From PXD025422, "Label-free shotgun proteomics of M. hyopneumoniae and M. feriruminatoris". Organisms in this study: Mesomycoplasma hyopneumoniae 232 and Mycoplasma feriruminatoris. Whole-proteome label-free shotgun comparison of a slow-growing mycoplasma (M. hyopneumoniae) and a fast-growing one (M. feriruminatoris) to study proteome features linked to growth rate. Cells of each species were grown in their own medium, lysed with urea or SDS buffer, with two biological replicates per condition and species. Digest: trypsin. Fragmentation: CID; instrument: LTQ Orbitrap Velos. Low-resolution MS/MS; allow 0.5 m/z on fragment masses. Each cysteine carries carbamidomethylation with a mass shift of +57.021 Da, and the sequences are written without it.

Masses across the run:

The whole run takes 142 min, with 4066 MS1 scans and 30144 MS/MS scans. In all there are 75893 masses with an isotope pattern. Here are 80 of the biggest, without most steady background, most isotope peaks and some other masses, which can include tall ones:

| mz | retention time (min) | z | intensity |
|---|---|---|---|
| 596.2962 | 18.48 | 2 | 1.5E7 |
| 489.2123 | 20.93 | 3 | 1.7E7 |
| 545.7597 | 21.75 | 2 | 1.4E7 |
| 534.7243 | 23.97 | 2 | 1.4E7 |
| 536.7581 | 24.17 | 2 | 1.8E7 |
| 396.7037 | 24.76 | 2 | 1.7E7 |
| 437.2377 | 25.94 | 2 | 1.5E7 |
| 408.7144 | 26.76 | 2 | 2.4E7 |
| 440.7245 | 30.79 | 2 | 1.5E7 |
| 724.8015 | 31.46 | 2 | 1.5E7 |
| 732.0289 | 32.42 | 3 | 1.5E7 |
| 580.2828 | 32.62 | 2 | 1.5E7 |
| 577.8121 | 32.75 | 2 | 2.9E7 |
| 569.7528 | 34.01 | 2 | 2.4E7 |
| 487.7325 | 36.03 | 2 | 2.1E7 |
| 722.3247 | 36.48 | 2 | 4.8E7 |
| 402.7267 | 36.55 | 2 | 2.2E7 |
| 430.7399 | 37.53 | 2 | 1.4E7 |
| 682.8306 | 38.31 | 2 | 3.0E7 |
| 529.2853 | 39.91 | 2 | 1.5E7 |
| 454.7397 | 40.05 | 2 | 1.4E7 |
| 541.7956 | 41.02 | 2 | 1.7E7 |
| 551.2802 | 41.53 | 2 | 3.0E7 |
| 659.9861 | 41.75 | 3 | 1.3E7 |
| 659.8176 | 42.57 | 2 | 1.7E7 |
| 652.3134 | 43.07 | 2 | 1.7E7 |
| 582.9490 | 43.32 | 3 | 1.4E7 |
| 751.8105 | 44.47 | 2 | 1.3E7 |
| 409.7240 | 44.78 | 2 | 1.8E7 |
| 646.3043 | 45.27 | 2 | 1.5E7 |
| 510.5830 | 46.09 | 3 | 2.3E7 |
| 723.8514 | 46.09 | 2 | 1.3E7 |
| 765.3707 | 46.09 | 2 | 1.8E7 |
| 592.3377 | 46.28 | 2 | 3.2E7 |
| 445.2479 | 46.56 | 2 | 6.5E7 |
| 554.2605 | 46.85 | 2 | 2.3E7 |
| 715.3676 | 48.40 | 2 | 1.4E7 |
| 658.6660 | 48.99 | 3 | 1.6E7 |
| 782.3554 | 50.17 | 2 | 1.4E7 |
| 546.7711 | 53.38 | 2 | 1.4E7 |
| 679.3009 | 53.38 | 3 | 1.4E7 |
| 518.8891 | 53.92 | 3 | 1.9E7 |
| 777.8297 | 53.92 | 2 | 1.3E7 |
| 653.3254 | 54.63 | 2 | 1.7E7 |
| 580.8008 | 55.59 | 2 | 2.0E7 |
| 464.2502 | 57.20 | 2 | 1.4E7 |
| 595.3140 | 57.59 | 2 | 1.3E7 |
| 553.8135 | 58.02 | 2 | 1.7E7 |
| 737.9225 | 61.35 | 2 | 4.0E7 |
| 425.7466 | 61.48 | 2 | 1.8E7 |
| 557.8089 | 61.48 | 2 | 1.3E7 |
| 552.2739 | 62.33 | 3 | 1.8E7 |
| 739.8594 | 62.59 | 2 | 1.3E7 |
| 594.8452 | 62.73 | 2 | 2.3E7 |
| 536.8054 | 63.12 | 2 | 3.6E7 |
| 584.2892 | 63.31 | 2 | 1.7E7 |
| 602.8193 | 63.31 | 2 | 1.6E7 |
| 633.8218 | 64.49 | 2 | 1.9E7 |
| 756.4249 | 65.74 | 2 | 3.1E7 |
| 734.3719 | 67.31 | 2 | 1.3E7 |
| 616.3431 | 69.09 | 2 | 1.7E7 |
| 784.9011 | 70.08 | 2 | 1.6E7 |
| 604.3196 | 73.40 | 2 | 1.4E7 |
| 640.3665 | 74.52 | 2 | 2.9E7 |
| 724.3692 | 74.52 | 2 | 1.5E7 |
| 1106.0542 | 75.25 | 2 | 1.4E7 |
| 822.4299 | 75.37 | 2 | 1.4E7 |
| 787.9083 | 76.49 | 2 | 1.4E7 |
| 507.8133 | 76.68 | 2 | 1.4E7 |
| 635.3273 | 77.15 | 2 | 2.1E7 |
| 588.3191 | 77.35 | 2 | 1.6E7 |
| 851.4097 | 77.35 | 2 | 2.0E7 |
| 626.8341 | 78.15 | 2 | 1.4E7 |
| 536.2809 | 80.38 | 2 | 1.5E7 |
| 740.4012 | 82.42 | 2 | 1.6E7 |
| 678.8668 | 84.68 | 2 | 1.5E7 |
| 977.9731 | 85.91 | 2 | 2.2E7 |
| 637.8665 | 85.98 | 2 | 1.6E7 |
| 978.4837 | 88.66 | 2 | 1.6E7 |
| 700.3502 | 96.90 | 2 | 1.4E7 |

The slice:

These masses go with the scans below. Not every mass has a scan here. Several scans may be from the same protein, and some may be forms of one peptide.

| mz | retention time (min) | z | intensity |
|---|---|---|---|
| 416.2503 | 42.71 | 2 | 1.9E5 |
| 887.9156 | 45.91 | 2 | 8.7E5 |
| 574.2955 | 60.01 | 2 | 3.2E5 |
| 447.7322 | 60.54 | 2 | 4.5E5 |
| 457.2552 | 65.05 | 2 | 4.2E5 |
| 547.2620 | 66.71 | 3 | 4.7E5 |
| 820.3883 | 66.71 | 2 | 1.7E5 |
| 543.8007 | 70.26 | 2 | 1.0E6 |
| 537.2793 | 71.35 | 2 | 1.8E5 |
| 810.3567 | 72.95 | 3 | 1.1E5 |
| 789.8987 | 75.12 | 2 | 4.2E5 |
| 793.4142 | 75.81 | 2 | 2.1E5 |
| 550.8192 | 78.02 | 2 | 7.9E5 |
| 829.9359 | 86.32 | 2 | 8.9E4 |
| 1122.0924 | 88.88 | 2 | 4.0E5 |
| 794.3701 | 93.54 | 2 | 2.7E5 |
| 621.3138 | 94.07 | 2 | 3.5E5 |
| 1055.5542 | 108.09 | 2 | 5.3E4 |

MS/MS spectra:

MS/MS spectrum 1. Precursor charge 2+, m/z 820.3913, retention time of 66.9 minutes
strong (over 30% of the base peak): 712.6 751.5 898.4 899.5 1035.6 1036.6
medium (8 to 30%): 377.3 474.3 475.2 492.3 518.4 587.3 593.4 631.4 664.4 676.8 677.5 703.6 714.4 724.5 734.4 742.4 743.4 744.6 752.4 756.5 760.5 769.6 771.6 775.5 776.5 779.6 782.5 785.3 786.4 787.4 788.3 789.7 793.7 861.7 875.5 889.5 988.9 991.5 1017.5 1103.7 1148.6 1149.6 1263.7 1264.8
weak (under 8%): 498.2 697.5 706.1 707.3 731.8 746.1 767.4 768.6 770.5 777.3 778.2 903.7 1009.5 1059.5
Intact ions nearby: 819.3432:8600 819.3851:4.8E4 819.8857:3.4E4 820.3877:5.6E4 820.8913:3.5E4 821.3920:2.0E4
Hits:
#1 SEAGFLHFSATDTTR 99%
Protein: DNA polymerase III, beta chain (dnaN, Q602E8, Mesomycoplasma hyopneumoniae)
Assigned peaks:
377.3 y3
593.4 y5
664.4 y6
751.5 y7
898.4 y8
1035.6 y9
518.4 y9(2+)
712.6 y13(2+)
742.4 b7
889.5 b8
1263.7 b12
734.4 y7-NH3
1017.5 y9-H2O
587.3 b6-H2O
714.4 a7
474.3 y4-H2O or b5-H2O
475.2 y4-NH3 or b5-NH3
492.3 b5 or y4
724.5 b7-H2O or b14-H2O(2+)
1148.6 y10 or b11
743.4 b7 isotope
752.4 y7 isotope
899.5 y8 isotope
1036.6 y9 isotope
1264.8 b12 isotope

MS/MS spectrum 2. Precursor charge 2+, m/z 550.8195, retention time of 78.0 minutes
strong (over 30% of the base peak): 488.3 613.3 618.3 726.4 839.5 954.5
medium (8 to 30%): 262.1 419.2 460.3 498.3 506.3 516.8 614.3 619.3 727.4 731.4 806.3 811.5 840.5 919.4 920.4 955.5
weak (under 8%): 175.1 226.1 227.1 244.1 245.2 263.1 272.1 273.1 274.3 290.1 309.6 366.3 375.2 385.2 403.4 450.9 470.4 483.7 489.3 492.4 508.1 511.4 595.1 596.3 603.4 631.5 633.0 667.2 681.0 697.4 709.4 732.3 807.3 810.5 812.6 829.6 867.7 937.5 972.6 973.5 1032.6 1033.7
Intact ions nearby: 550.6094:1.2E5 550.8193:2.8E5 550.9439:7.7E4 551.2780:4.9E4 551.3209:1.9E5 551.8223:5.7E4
Hits:
#1 RDILDLIDK 99%
Protein: DNA polymerase III, beta chain (dnaN, Q602E8, Mesomycoplasma hyopneumoniae)
Assigned peaks:
262.1 y2
375.2 y3
488.3 y4
603.4 y5
829.6 y7
272.1 b2
385.2 b3
498.3 b4
613.3 b5
726.4 b6
839.5 b7
954.5 b8
709.4 b6-NH3
937.5 b8-NH3
811.5 y7-H2O or a7
489.3 y4 isotope
614.3 b5 isotope
727.4 b6 isotope
840.5 b7 isotope
955.5 b8 isotope

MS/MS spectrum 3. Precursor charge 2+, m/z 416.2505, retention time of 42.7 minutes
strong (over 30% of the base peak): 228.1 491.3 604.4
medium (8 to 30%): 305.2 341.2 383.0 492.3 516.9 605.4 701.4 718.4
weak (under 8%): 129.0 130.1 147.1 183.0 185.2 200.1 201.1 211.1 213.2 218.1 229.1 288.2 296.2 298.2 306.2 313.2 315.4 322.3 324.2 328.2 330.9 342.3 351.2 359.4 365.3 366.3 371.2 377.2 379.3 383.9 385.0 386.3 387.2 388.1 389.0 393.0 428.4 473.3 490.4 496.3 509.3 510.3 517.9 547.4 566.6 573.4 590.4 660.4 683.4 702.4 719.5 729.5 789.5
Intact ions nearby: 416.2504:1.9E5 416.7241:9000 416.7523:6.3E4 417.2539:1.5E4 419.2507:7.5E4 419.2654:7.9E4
Hits:
#1 INISVSAK 98%
Protein: DNA polymerase III, beta chain (dnaN, Q602E8, Mesomycoplasma hyopneumoniae)
Assigned peaks:
218.1 y2
305.2 y3
491.3 y5
604.4 y6
718.4 y7
228.1 b2
341.2 b3
386.3 y4-H2O
701.4 y7-NH3
211.1 b2-NH3
510.3 b5-NH3
313.2 a3
492.3 y5 isotope
605.4 y6 isotope
702.4 y7-NH3 isotope
719.5 y7 isotope

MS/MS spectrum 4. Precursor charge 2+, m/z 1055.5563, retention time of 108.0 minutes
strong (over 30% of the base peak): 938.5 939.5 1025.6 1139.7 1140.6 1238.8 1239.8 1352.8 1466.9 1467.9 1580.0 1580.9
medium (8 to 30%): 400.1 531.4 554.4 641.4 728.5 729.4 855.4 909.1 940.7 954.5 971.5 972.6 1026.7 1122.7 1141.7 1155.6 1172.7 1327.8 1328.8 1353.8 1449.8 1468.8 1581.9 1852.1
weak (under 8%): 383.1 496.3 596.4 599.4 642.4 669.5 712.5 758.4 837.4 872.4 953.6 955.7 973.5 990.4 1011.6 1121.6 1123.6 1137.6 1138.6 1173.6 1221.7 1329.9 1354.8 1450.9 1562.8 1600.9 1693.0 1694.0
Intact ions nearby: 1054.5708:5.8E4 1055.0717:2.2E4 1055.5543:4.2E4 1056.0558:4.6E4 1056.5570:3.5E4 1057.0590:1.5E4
Hits:
#1 MQSAILNNVNSPLSSFFLK 99%
Protein: DNA polymerase III, beta chain (dnaN, Q602E8, Mesomycoplasma hyopneumoniae)
Assigned peaks:
554.4 y4
641.4 y5
728.5 y6
938.5 y8
1025.6 y9
1139.7 y10
1238.8 y11
1352.8 y12
1466.9 y13
1580.0 y14
1693.0 y15
531.4 b5
758.4 b7
872.4 b8
971.5 b9
1172.7 b11
1121.6 y10-H2O
1122.7 y10-NH3
1221.7 y11-NH3
1449.8 y13-NH3
1562.8 y14-NH3
400.1 b4-H2O
855.4 b8-NH3
953.6 b9-H2O
954.5 b9-NH3
1155.6 b11-NH3
642.4 y5 isotope
729.4 y6 isotope
939.5 y8 isotope
972.6 b9 isotope
1026.7 y9 isotope
1123.6 y10-NH3 isotope
1140.6 y10 isotope
1173.6 b11 isotope
1239.8 y11 isotope
1353.8 y12 isotope
1450.9 y13-NH3 isotope
1467.9 y13 isotope
1580.9 y14 isotope
1694.0 y15 isotope

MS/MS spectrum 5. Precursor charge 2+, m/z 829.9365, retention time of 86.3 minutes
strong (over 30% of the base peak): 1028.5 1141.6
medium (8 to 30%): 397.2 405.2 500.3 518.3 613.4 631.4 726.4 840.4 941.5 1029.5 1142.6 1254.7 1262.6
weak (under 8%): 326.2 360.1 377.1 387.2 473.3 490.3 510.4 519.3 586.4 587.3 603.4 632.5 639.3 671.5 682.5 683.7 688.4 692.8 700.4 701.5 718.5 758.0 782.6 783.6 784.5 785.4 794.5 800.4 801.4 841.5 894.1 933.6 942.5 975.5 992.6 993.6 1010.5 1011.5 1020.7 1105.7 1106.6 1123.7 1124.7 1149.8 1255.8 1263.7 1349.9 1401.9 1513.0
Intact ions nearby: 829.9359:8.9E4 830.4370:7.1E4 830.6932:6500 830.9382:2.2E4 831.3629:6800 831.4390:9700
Hits:
#1 SGLFIISTNSELSYK 99%
Protein: DNA polymerase III, beta chain (dnaN, Q602E8, Mesomycoplasma hyopneumoniae)
Assigned peaks:
397.2 y3
510.4 y4
639.3 y5
726.4 y6
840.4 y7
941.5 y8
1028.5 y9
1141.6 y10
1254.7 y11
1401.9 y12
758.0 y13(2+)
405.2 b4
518.3 b5
631.4 b6
718.5 b7
933.6 b9
1020.7 b10
1262.6 b12
1010.5 y9-H2O
1011.5 y9-NH3
387.2 b4-H2O
500.3 b5-H2O
613.4 b6-H2O
700.4 b7-H2O
490.3 a5
603.4 a6
992.6 a10
519.3 b5 isotope
632.5 b6 isotope
841.5 y7 isotope
942.5 y8 isotope
1029.5 y9 isotope
1142.6 y10 isotope
1255.8 y11 isotope
1263.7 b12 isotope

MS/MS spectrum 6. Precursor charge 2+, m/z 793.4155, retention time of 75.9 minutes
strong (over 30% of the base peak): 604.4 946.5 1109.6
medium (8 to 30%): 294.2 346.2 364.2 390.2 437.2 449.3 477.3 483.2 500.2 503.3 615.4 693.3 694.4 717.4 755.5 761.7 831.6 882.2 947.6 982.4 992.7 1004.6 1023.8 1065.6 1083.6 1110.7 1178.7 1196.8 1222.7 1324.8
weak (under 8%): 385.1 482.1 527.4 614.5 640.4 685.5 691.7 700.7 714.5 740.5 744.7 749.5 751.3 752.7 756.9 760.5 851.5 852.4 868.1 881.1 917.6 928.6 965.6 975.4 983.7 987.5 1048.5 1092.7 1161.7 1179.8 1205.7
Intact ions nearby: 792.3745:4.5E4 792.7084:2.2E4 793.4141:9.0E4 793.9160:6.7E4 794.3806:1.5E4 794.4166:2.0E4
Hits:
#1 ISYIYDNLTIQSR 99%
Protein: DNA polymerase III, beta chain (dnaN, Q602E8, Mesomycoplasma hyopneumoniae)
Assigned peaks:
390.2 y3
503.3 y4
604.4 y5
717.4 y6
831.6 y7
946.5 y8
1109.6 y9
1222.7 y10
693.3 y11(2+)
364.2 b3
477.3 b4
640.4 b5
755.5 b6
982.4 b8
1083.6 b9
1196.8 b10
1324.8 b11
928.6 y8-H2O
1092.7 y9-NH3
1205.7 y10-NH3
346.2 b3-H2O
851.5 b7-H2O
852.4 b7-NH3
965.6 b8-NH3
1065.6 b9-H2O
1178.7 b10-H2O
449.3 a4
947.6 y8 isotope
1110.7 y9 isotope

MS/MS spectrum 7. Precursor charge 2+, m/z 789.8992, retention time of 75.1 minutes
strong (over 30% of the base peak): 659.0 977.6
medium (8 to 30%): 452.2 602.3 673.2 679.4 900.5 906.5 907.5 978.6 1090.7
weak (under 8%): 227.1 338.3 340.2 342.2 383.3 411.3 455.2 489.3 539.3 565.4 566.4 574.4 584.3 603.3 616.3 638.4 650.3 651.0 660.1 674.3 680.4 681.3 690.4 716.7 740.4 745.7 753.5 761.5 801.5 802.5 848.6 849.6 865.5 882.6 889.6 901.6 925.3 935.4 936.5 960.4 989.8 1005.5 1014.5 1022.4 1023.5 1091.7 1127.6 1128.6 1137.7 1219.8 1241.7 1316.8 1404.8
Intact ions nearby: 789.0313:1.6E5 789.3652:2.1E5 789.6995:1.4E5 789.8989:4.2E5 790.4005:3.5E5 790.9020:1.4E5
Hits:
#1 FDPELAQVNINYR 99%
Protein: DNA polymerase III, beta chain (dnaN, Q602E8, Mesomycoplasma hyopneumoniae)
Assigned peaks:
338.3 y2
452.2 y3
565.4 y4
679.4 y5
906.5 y7
977.6 y8
1090.7 y9
659.0 y11(2+)
602.3 b5
673.2 b6
801.5 b7
900.5 b8
1014.5 b9
1127.6 b10
1241.7 b11
1404.8 b12
342.2 b3-H2O
566.4 y4 isotope
603.3 b5 isotope
674.3 b6 isotope
680.4 y5 isotope
802.5 b7 isotope
901.6 b8 isotope
907.5 y7 isotope
978.6 y8 isotope
1091.7 y9 isotope
1128.6 b10 isotope

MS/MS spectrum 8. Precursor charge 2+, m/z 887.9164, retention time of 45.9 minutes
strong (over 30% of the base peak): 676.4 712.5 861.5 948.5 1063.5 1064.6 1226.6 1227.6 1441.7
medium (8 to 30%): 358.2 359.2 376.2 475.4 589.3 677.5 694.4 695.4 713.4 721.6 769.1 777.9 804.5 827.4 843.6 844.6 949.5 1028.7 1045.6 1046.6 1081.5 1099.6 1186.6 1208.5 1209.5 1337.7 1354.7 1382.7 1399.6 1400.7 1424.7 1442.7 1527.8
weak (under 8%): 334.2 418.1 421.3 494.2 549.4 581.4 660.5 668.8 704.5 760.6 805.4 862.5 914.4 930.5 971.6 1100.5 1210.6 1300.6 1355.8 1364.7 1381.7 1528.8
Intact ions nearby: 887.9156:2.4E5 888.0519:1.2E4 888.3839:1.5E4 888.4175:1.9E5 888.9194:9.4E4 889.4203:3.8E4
Hits:
#1 GYISQYDSGQSNVQTK 99%
Protein: DNA polymerase III, beta chain (dnaN, Q602E8, Mesomycoplasma hyopneumoniae)
Assigned peaks:
376.2 y3
475.4 y4
589.3 y5
676.4 y6
804.5 y7
861.5 y8
948.5 y9
1063.5 y10
1226.6 y11
1354.7 y12
1441.7 y13
721.6 y13(2+)
777.9 y14(2+)
334.2 b3
421.3 b4
549.4 b5
712.5 b6
827.4 b7
914.4 b8
971.6 b9
1099.6 b10
1186.6 b11
1300.6 b12
1399.6 b13
1527.8 b14
358.2 y3-H2O
930.5 y9-H2O
1045.6 y10-H2O
1046.6 y10-NH3
1208.5 y11-H2O
1337.7 y12-NH3
1424.7 y13-NH3
769.1 y14-H2O(2+)
694.4 b6-H2O
1081.5 b10-H2O
1381.7 b13-H2O
677.5 y6 isotope
713.4 b6 isotope
805.4 y7 isotope
862.5 y8 isotope
949.5 y9 isotope
1064.6 y10 isotope
1100.5 b10 isotope
1209.5 y11-H2O isotope
1227.6 y11 isotope
1355.8 y12 isotope
1400.7 b13 isotope
1442.7 y13 isotope
1528.8 b14 isotope

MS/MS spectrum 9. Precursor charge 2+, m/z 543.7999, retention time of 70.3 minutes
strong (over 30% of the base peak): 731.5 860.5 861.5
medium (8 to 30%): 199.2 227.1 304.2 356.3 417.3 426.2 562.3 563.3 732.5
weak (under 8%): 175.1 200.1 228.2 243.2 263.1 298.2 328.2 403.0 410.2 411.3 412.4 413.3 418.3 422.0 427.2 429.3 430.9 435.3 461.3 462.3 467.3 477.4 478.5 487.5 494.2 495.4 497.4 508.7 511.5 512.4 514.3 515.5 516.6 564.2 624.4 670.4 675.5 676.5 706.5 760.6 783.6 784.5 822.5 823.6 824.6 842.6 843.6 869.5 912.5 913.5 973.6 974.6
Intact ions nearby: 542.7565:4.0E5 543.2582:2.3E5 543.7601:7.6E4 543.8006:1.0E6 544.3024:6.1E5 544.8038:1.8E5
Hits:
#1 IIEWQIER 99%
Protein: DNA polymerase III, beta chain (dnaN, Q602E8, Mesomycoplasma hyopneumoniae)
Assigned peaks:
175.1 y1
304.2 y2
417.3 y3
731.5 y5
860.5 y6
430.9 y6(2+)
973.6 y7
487.5 y7(2+)
227.1 b2
356.3 b3
670.4 b5
783.6 b6
912.5 b7
842.6 y6-H2O
199.2 a2
514.3 a4
418.3 y3 isotope
732.5 y5 isotope
784.5 b6 isotope
843.6 y6-H2O isotope
861.5 y6 isotope
913.5 b7 isotope
974.6 y7 isotope

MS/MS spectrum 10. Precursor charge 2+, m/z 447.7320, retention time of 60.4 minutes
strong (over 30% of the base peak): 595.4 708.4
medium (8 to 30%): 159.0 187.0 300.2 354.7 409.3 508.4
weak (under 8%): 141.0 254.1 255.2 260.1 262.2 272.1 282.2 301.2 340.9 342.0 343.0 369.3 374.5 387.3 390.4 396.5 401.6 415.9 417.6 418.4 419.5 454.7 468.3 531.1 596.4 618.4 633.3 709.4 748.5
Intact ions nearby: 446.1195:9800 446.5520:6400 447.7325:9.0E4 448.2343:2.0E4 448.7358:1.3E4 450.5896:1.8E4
Hits:
#1 DAISVFDK 99%
Protein: DNA polymerase III, beta chain (dnaN, Q602E8, Mesomycoplasma hyopneumoniae)
Assigned peaks:
409.3 y3
508.4 y4
595.4 y5
708.4 y6
354.7 y6(2+)
187.0 b2
300.2 b3
387.3 b4
369.3 b4-H2O
468.3 b5-H2O
159.0 a2
272.1 a3
596.4 y5 isotope
709.4 y6 isotope

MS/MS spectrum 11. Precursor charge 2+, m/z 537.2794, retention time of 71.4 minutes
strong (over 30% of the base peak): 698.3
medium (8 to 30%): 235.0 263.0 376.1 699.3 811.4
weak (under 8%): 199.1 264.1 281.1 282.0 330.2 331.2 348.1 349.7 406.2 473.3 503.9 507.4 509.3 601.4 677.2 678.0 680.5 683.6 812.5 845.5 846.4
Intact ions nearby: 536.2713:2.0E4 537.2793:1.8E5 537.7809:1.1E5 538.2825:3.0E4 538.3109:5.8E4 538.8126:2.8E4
Hits:
#1 DFIPPELDK 99%
Protein: DNA polymerase III, beta chain (dnaN, Q602E8, Mesomycoplasma hyopneumoniae)
Assigned peaks:
698.3 y6
349.7 y6(2+)
811.4 y7
406.2 y7(2+)
263.0 b2
376.1 b3
235.0 a2
348.1 a3

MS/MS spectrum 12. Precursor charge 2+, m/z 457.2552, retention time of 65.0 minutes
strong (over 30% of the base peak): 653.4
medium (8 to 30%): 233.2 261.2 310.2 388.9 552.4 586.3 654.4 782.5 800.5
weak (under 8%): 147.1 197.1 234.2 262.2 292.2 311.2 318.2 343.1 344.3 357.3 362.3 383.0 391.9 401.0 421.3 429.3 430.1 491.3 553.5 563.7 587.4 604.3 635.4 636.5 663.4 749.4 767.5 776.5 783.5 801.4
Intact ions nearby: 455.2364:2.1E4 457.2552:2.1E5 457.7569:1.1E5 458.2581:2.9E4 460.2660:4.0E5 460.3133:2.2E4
Hits:
#1 IFTIEYK 80%
Protein: DNA polymerase III, beta chain (dnaN, Q602E8, Mesomycoplasma hyopneumoniae), if the peptide is right
Assigned peaks:
147.1 y1
310.2 y2
552.4 y4
653.4 y5
800.5 y6
261.2 b2
362.3 b3
292.2 y2-H2O
421.3 y3-H2O
635.4 y5-H2O
318.2 y5-H2O(2+)
782.5 y6-H2O
391.9 y6-H2O(2+)
586.3 b5-H2O
749.4 b6-H2O
233.2 a2
553.5 y4 isotope
587.4 b5-H2O isotope
636.5 y5-H2O isotope
654.4 y5 isotope
801.4 y6 isotope

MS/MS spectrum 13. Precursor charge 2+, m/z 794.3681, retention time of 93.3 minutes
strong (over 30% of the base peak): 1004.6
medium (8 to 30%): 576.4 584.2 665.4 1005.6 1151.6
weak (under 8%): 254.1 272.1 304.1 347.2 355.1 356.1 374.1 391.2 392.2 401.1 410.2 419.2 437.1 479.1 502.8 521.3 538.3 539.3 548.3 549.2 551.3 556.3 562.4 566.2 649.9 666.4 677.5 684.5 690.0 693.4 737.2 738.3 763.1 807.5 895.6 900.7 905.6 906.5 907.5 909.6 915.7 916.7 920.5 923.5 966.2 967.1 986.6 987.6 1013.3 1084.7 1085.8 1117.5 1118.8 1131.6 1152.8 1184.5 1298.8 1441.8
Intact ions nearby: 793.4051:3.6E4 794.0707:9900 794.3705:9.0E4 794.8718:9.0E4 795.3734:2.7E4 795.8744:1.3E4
Hits:
#1 DSSFFPEINFEQK 99%
Protein: DNA polymerase III, beta chain (dnaN, Q602E8, Mesomycoplasma hyopneumoniae)
Assigned peaks:
551.3 y4
665.4 y5
907.5 y7
1004.6 y8
502.8 y8(2+)
1151.6 y9
576.4 y9(2+)
649.9 y10(2+)
437.1 b4
584.2 b5
923.5 b8
684.5 y11-H2O(2+)
419.2 b4-H2O
566.2 b5-H2O
905.6 b8-H2O
556.3 a5
666.4 y5 isotope
906.5 b8-H2O isotope
1005.6 y8 isotope
1152.8 y9 isotope

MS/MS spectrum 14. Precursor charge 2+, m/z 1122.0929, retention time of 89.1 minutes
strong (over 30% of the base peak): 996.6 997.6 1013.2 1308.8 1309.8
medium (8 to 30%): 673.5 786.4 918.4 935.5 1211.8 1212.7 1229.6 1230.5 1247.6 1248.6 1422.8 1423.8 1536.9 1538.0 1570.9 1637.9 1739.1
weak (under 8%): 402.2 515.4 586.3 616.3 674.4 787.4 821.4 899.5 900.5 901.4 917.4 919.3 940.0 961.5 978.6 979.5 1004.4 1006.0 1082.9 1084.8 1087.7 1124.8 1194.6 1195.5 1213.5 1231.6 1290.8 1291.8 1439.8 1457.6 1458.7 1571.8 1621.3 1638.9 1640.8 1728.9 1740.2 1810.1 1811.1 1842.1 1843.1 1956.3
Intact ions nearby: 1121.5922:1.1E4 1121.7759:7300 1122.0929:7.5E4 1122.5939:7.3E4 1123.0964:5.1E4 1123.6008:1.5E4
Hits:
#1 NTAFATTNNPSQPILSAINLR 99%
Protein: DNA polymerase III, beta chain (dnaN, Q602E8, Mesomycoplasma hyopneumoniae)
Assigned peaks:
402.2 y3
515.4 y4
586.3 y5
673.5 y6
786.4 y7
899.5 y8
996.6 y9
1124.8 y10
1211.8 y11
1308.8 y12
1422.8 y13
1536.9 y14
1637.9 y15
1739.1 y16
1810.1 y17
821.4 b8
935.5 b9
1247.6 b12
1457.6 b14
1570.9 b15
1728.9 b17
1842.1 b18
978.6 y9-H2O
1290.8 y12-H2O
917.4 b9-H2O
918.4 b9-NH3
1229.6 b12-H2O
1230.5 b12-NH3
1439.8 b14-H2O
1640.8 b16-NH3
674.4 y6 isotope
787.4 y7 isotope
919.3 b9-NH3 isotope
997.6 y9 isotope
1231.6 b12-NH3 isotope
1248.6 b12 isotope
1309.8 y12 isotope
1423.8 y13 isotope
1458.7 b14 isotope
1571.8 b15 isotope
1638.9 y15 isotope
1740.2 y16 isotope
1811.1 y17 isotope
1843.1 b18 isotope

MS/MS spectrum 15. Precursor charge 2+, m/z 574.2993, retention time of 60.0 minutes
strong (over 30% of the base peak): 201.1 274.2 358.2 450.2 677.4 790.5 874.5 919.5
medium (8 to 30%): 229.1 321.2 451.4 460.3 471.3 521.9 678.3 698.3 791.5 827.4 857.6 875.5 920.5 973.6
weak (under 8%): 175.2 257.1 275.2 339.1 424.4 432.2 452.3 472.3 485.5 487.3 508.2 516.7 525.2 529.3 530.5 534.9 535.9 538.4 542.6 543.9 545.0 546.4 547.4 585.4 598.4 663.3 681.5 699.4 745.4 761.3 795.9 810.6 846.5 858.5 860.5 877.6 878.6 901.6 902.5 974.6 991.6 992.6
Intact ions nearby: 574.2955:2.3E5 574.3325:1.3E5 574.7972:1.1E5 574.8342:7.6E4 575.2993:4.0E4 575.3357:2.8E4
Hits:
#1 DIELNIESSK 90%
Protein: DNA polymerase III, beta chain (dnaN, Q602E8, Mesomycoplasma hyopneumoniae)
Assigned peaks:
321.2 y3
450.2 y4
677.4 y6
790.5 y7
919.5 y8
460.3 y8(2+)
229.1 b2
358.2 b3
471.3 b4
585.4 b5
698.3 b6
827.4 b7
432.2 y4-H2O
901.6 y8-H2O
201.1 a2
973.6 a9
451.4 y4 isotope
472.3 b4 isotope
678.3 y6 isotope
699.4 b6 isotope
791.5 y7 isotope
920.5 y8 isotope

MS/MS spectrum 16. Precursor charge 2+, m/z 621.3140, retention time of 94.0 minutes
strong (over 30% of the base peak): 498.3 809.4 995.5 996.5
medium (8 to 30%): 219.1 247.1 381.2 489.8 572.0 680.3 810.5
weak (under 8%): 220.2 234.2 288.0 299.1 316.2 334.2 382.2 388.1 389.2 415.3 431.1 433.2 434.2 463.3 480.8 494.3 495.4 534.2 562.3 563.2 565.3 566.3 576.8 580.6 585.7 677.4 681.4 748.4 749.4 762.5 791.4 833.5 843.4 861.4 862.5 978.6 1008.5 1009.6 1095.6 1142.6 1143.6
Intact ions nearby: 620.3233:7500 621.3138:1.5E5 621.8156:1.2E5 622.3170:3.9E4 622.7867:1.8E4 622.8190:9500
Hits:
#1 VFWEDAIFSK 50%
#2 VFWEDALFSK 50%
The I/L forms fit the peaks equally well.
Protein: DNA polymerase III, beta chain (dnaN, Q602E8, Mesomycoplasma hyopneumoniae)
Assigned peaks (first sequence):
381.2 y3
494.3 y4
565.3 y5
680.3 y6
809.4 y7
995.5 y8
498.3 y8(2+)
1142.6 y9
572.0 y9(2+)
247.1 b2
433.2 b3
562.3 b4
748.4 b6
861.4 b7
1008.5 b8
791.4 y7-H2O
219.1 a2
382.2 y3 isotope
434.2 b3 isotope
495.4 y4 isotope
563.2 b4 isotope
566.3 y5 isotope
681.4 y6 isotope
749.4 b6 isotope
810.5 y7 isotope
862.5 b7 isotope
996.5 y8 isotope
1009.6 b8 isotope
1143.6 y9 isotope

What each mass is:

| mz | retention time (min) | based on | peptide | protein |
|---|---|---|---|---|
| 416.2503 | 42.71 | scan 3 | INISVSAK | dnaN |
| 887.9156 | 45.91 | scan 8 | GYISQYDSGQSNVQTK | dnaN |
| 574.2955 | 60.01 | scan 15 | DIELNIESSK | dnaN |
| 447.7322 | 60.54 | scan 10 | DAISVFDK | dnaN |
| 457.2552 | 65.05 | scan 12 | IFTIEYK (uncertain) | dnaN, if the peptide is right |
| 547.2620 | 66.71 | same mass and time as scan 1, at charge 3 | SEAGFLHFSATDTTR | dnaN |
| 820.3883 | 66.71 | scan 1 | SEAGFLHFSATDTTR | dnaN |
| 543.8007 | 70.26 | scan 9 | IIEWQIER | dnaN |
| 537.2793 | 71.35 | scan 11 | DFIPPELDK | dnaN |
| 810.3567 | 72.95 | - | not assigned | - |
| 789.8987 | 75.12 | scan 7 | FDPELAQVNINYR | dnaN |
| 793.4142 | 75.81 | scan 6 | ISYIYDNLTIQSR | dnaN |
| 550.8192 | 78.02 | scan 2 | RDILDLIDK | dnaN |
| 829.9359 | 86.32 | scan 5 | SGLFIISTNSELSYK | dnaN |
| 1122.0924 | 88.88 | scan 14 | NTAFATTNNPSQPILSAINLR | dnaN |
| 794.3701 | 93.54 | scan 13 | DSSFFPEINFEQK | dnaN |
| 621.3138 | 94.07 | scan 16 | VFWEDAIFSK (I or L uncertain) | dnaN |
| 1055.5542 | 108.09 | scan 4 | MQSAILNNVNSPLSSFFLK | dnaN |

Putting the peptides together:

- Scans 1, 2, 3, 4, 5, 6, 7, 8, 9, 10, 11, 13, 14, 15 and 16: 15 peptides of DNA polymerase III, beta chain (dnaN, Q602E8, Mesomycoplasma hyopneumoniae). These scans cover residues 9-35, 39-53, 99-108, 112-124, 141-176, 190-197, 201-232, 260-268, 291-306, 323-335 and 339-346 of its 378 residues. Scan 12 may belong here too.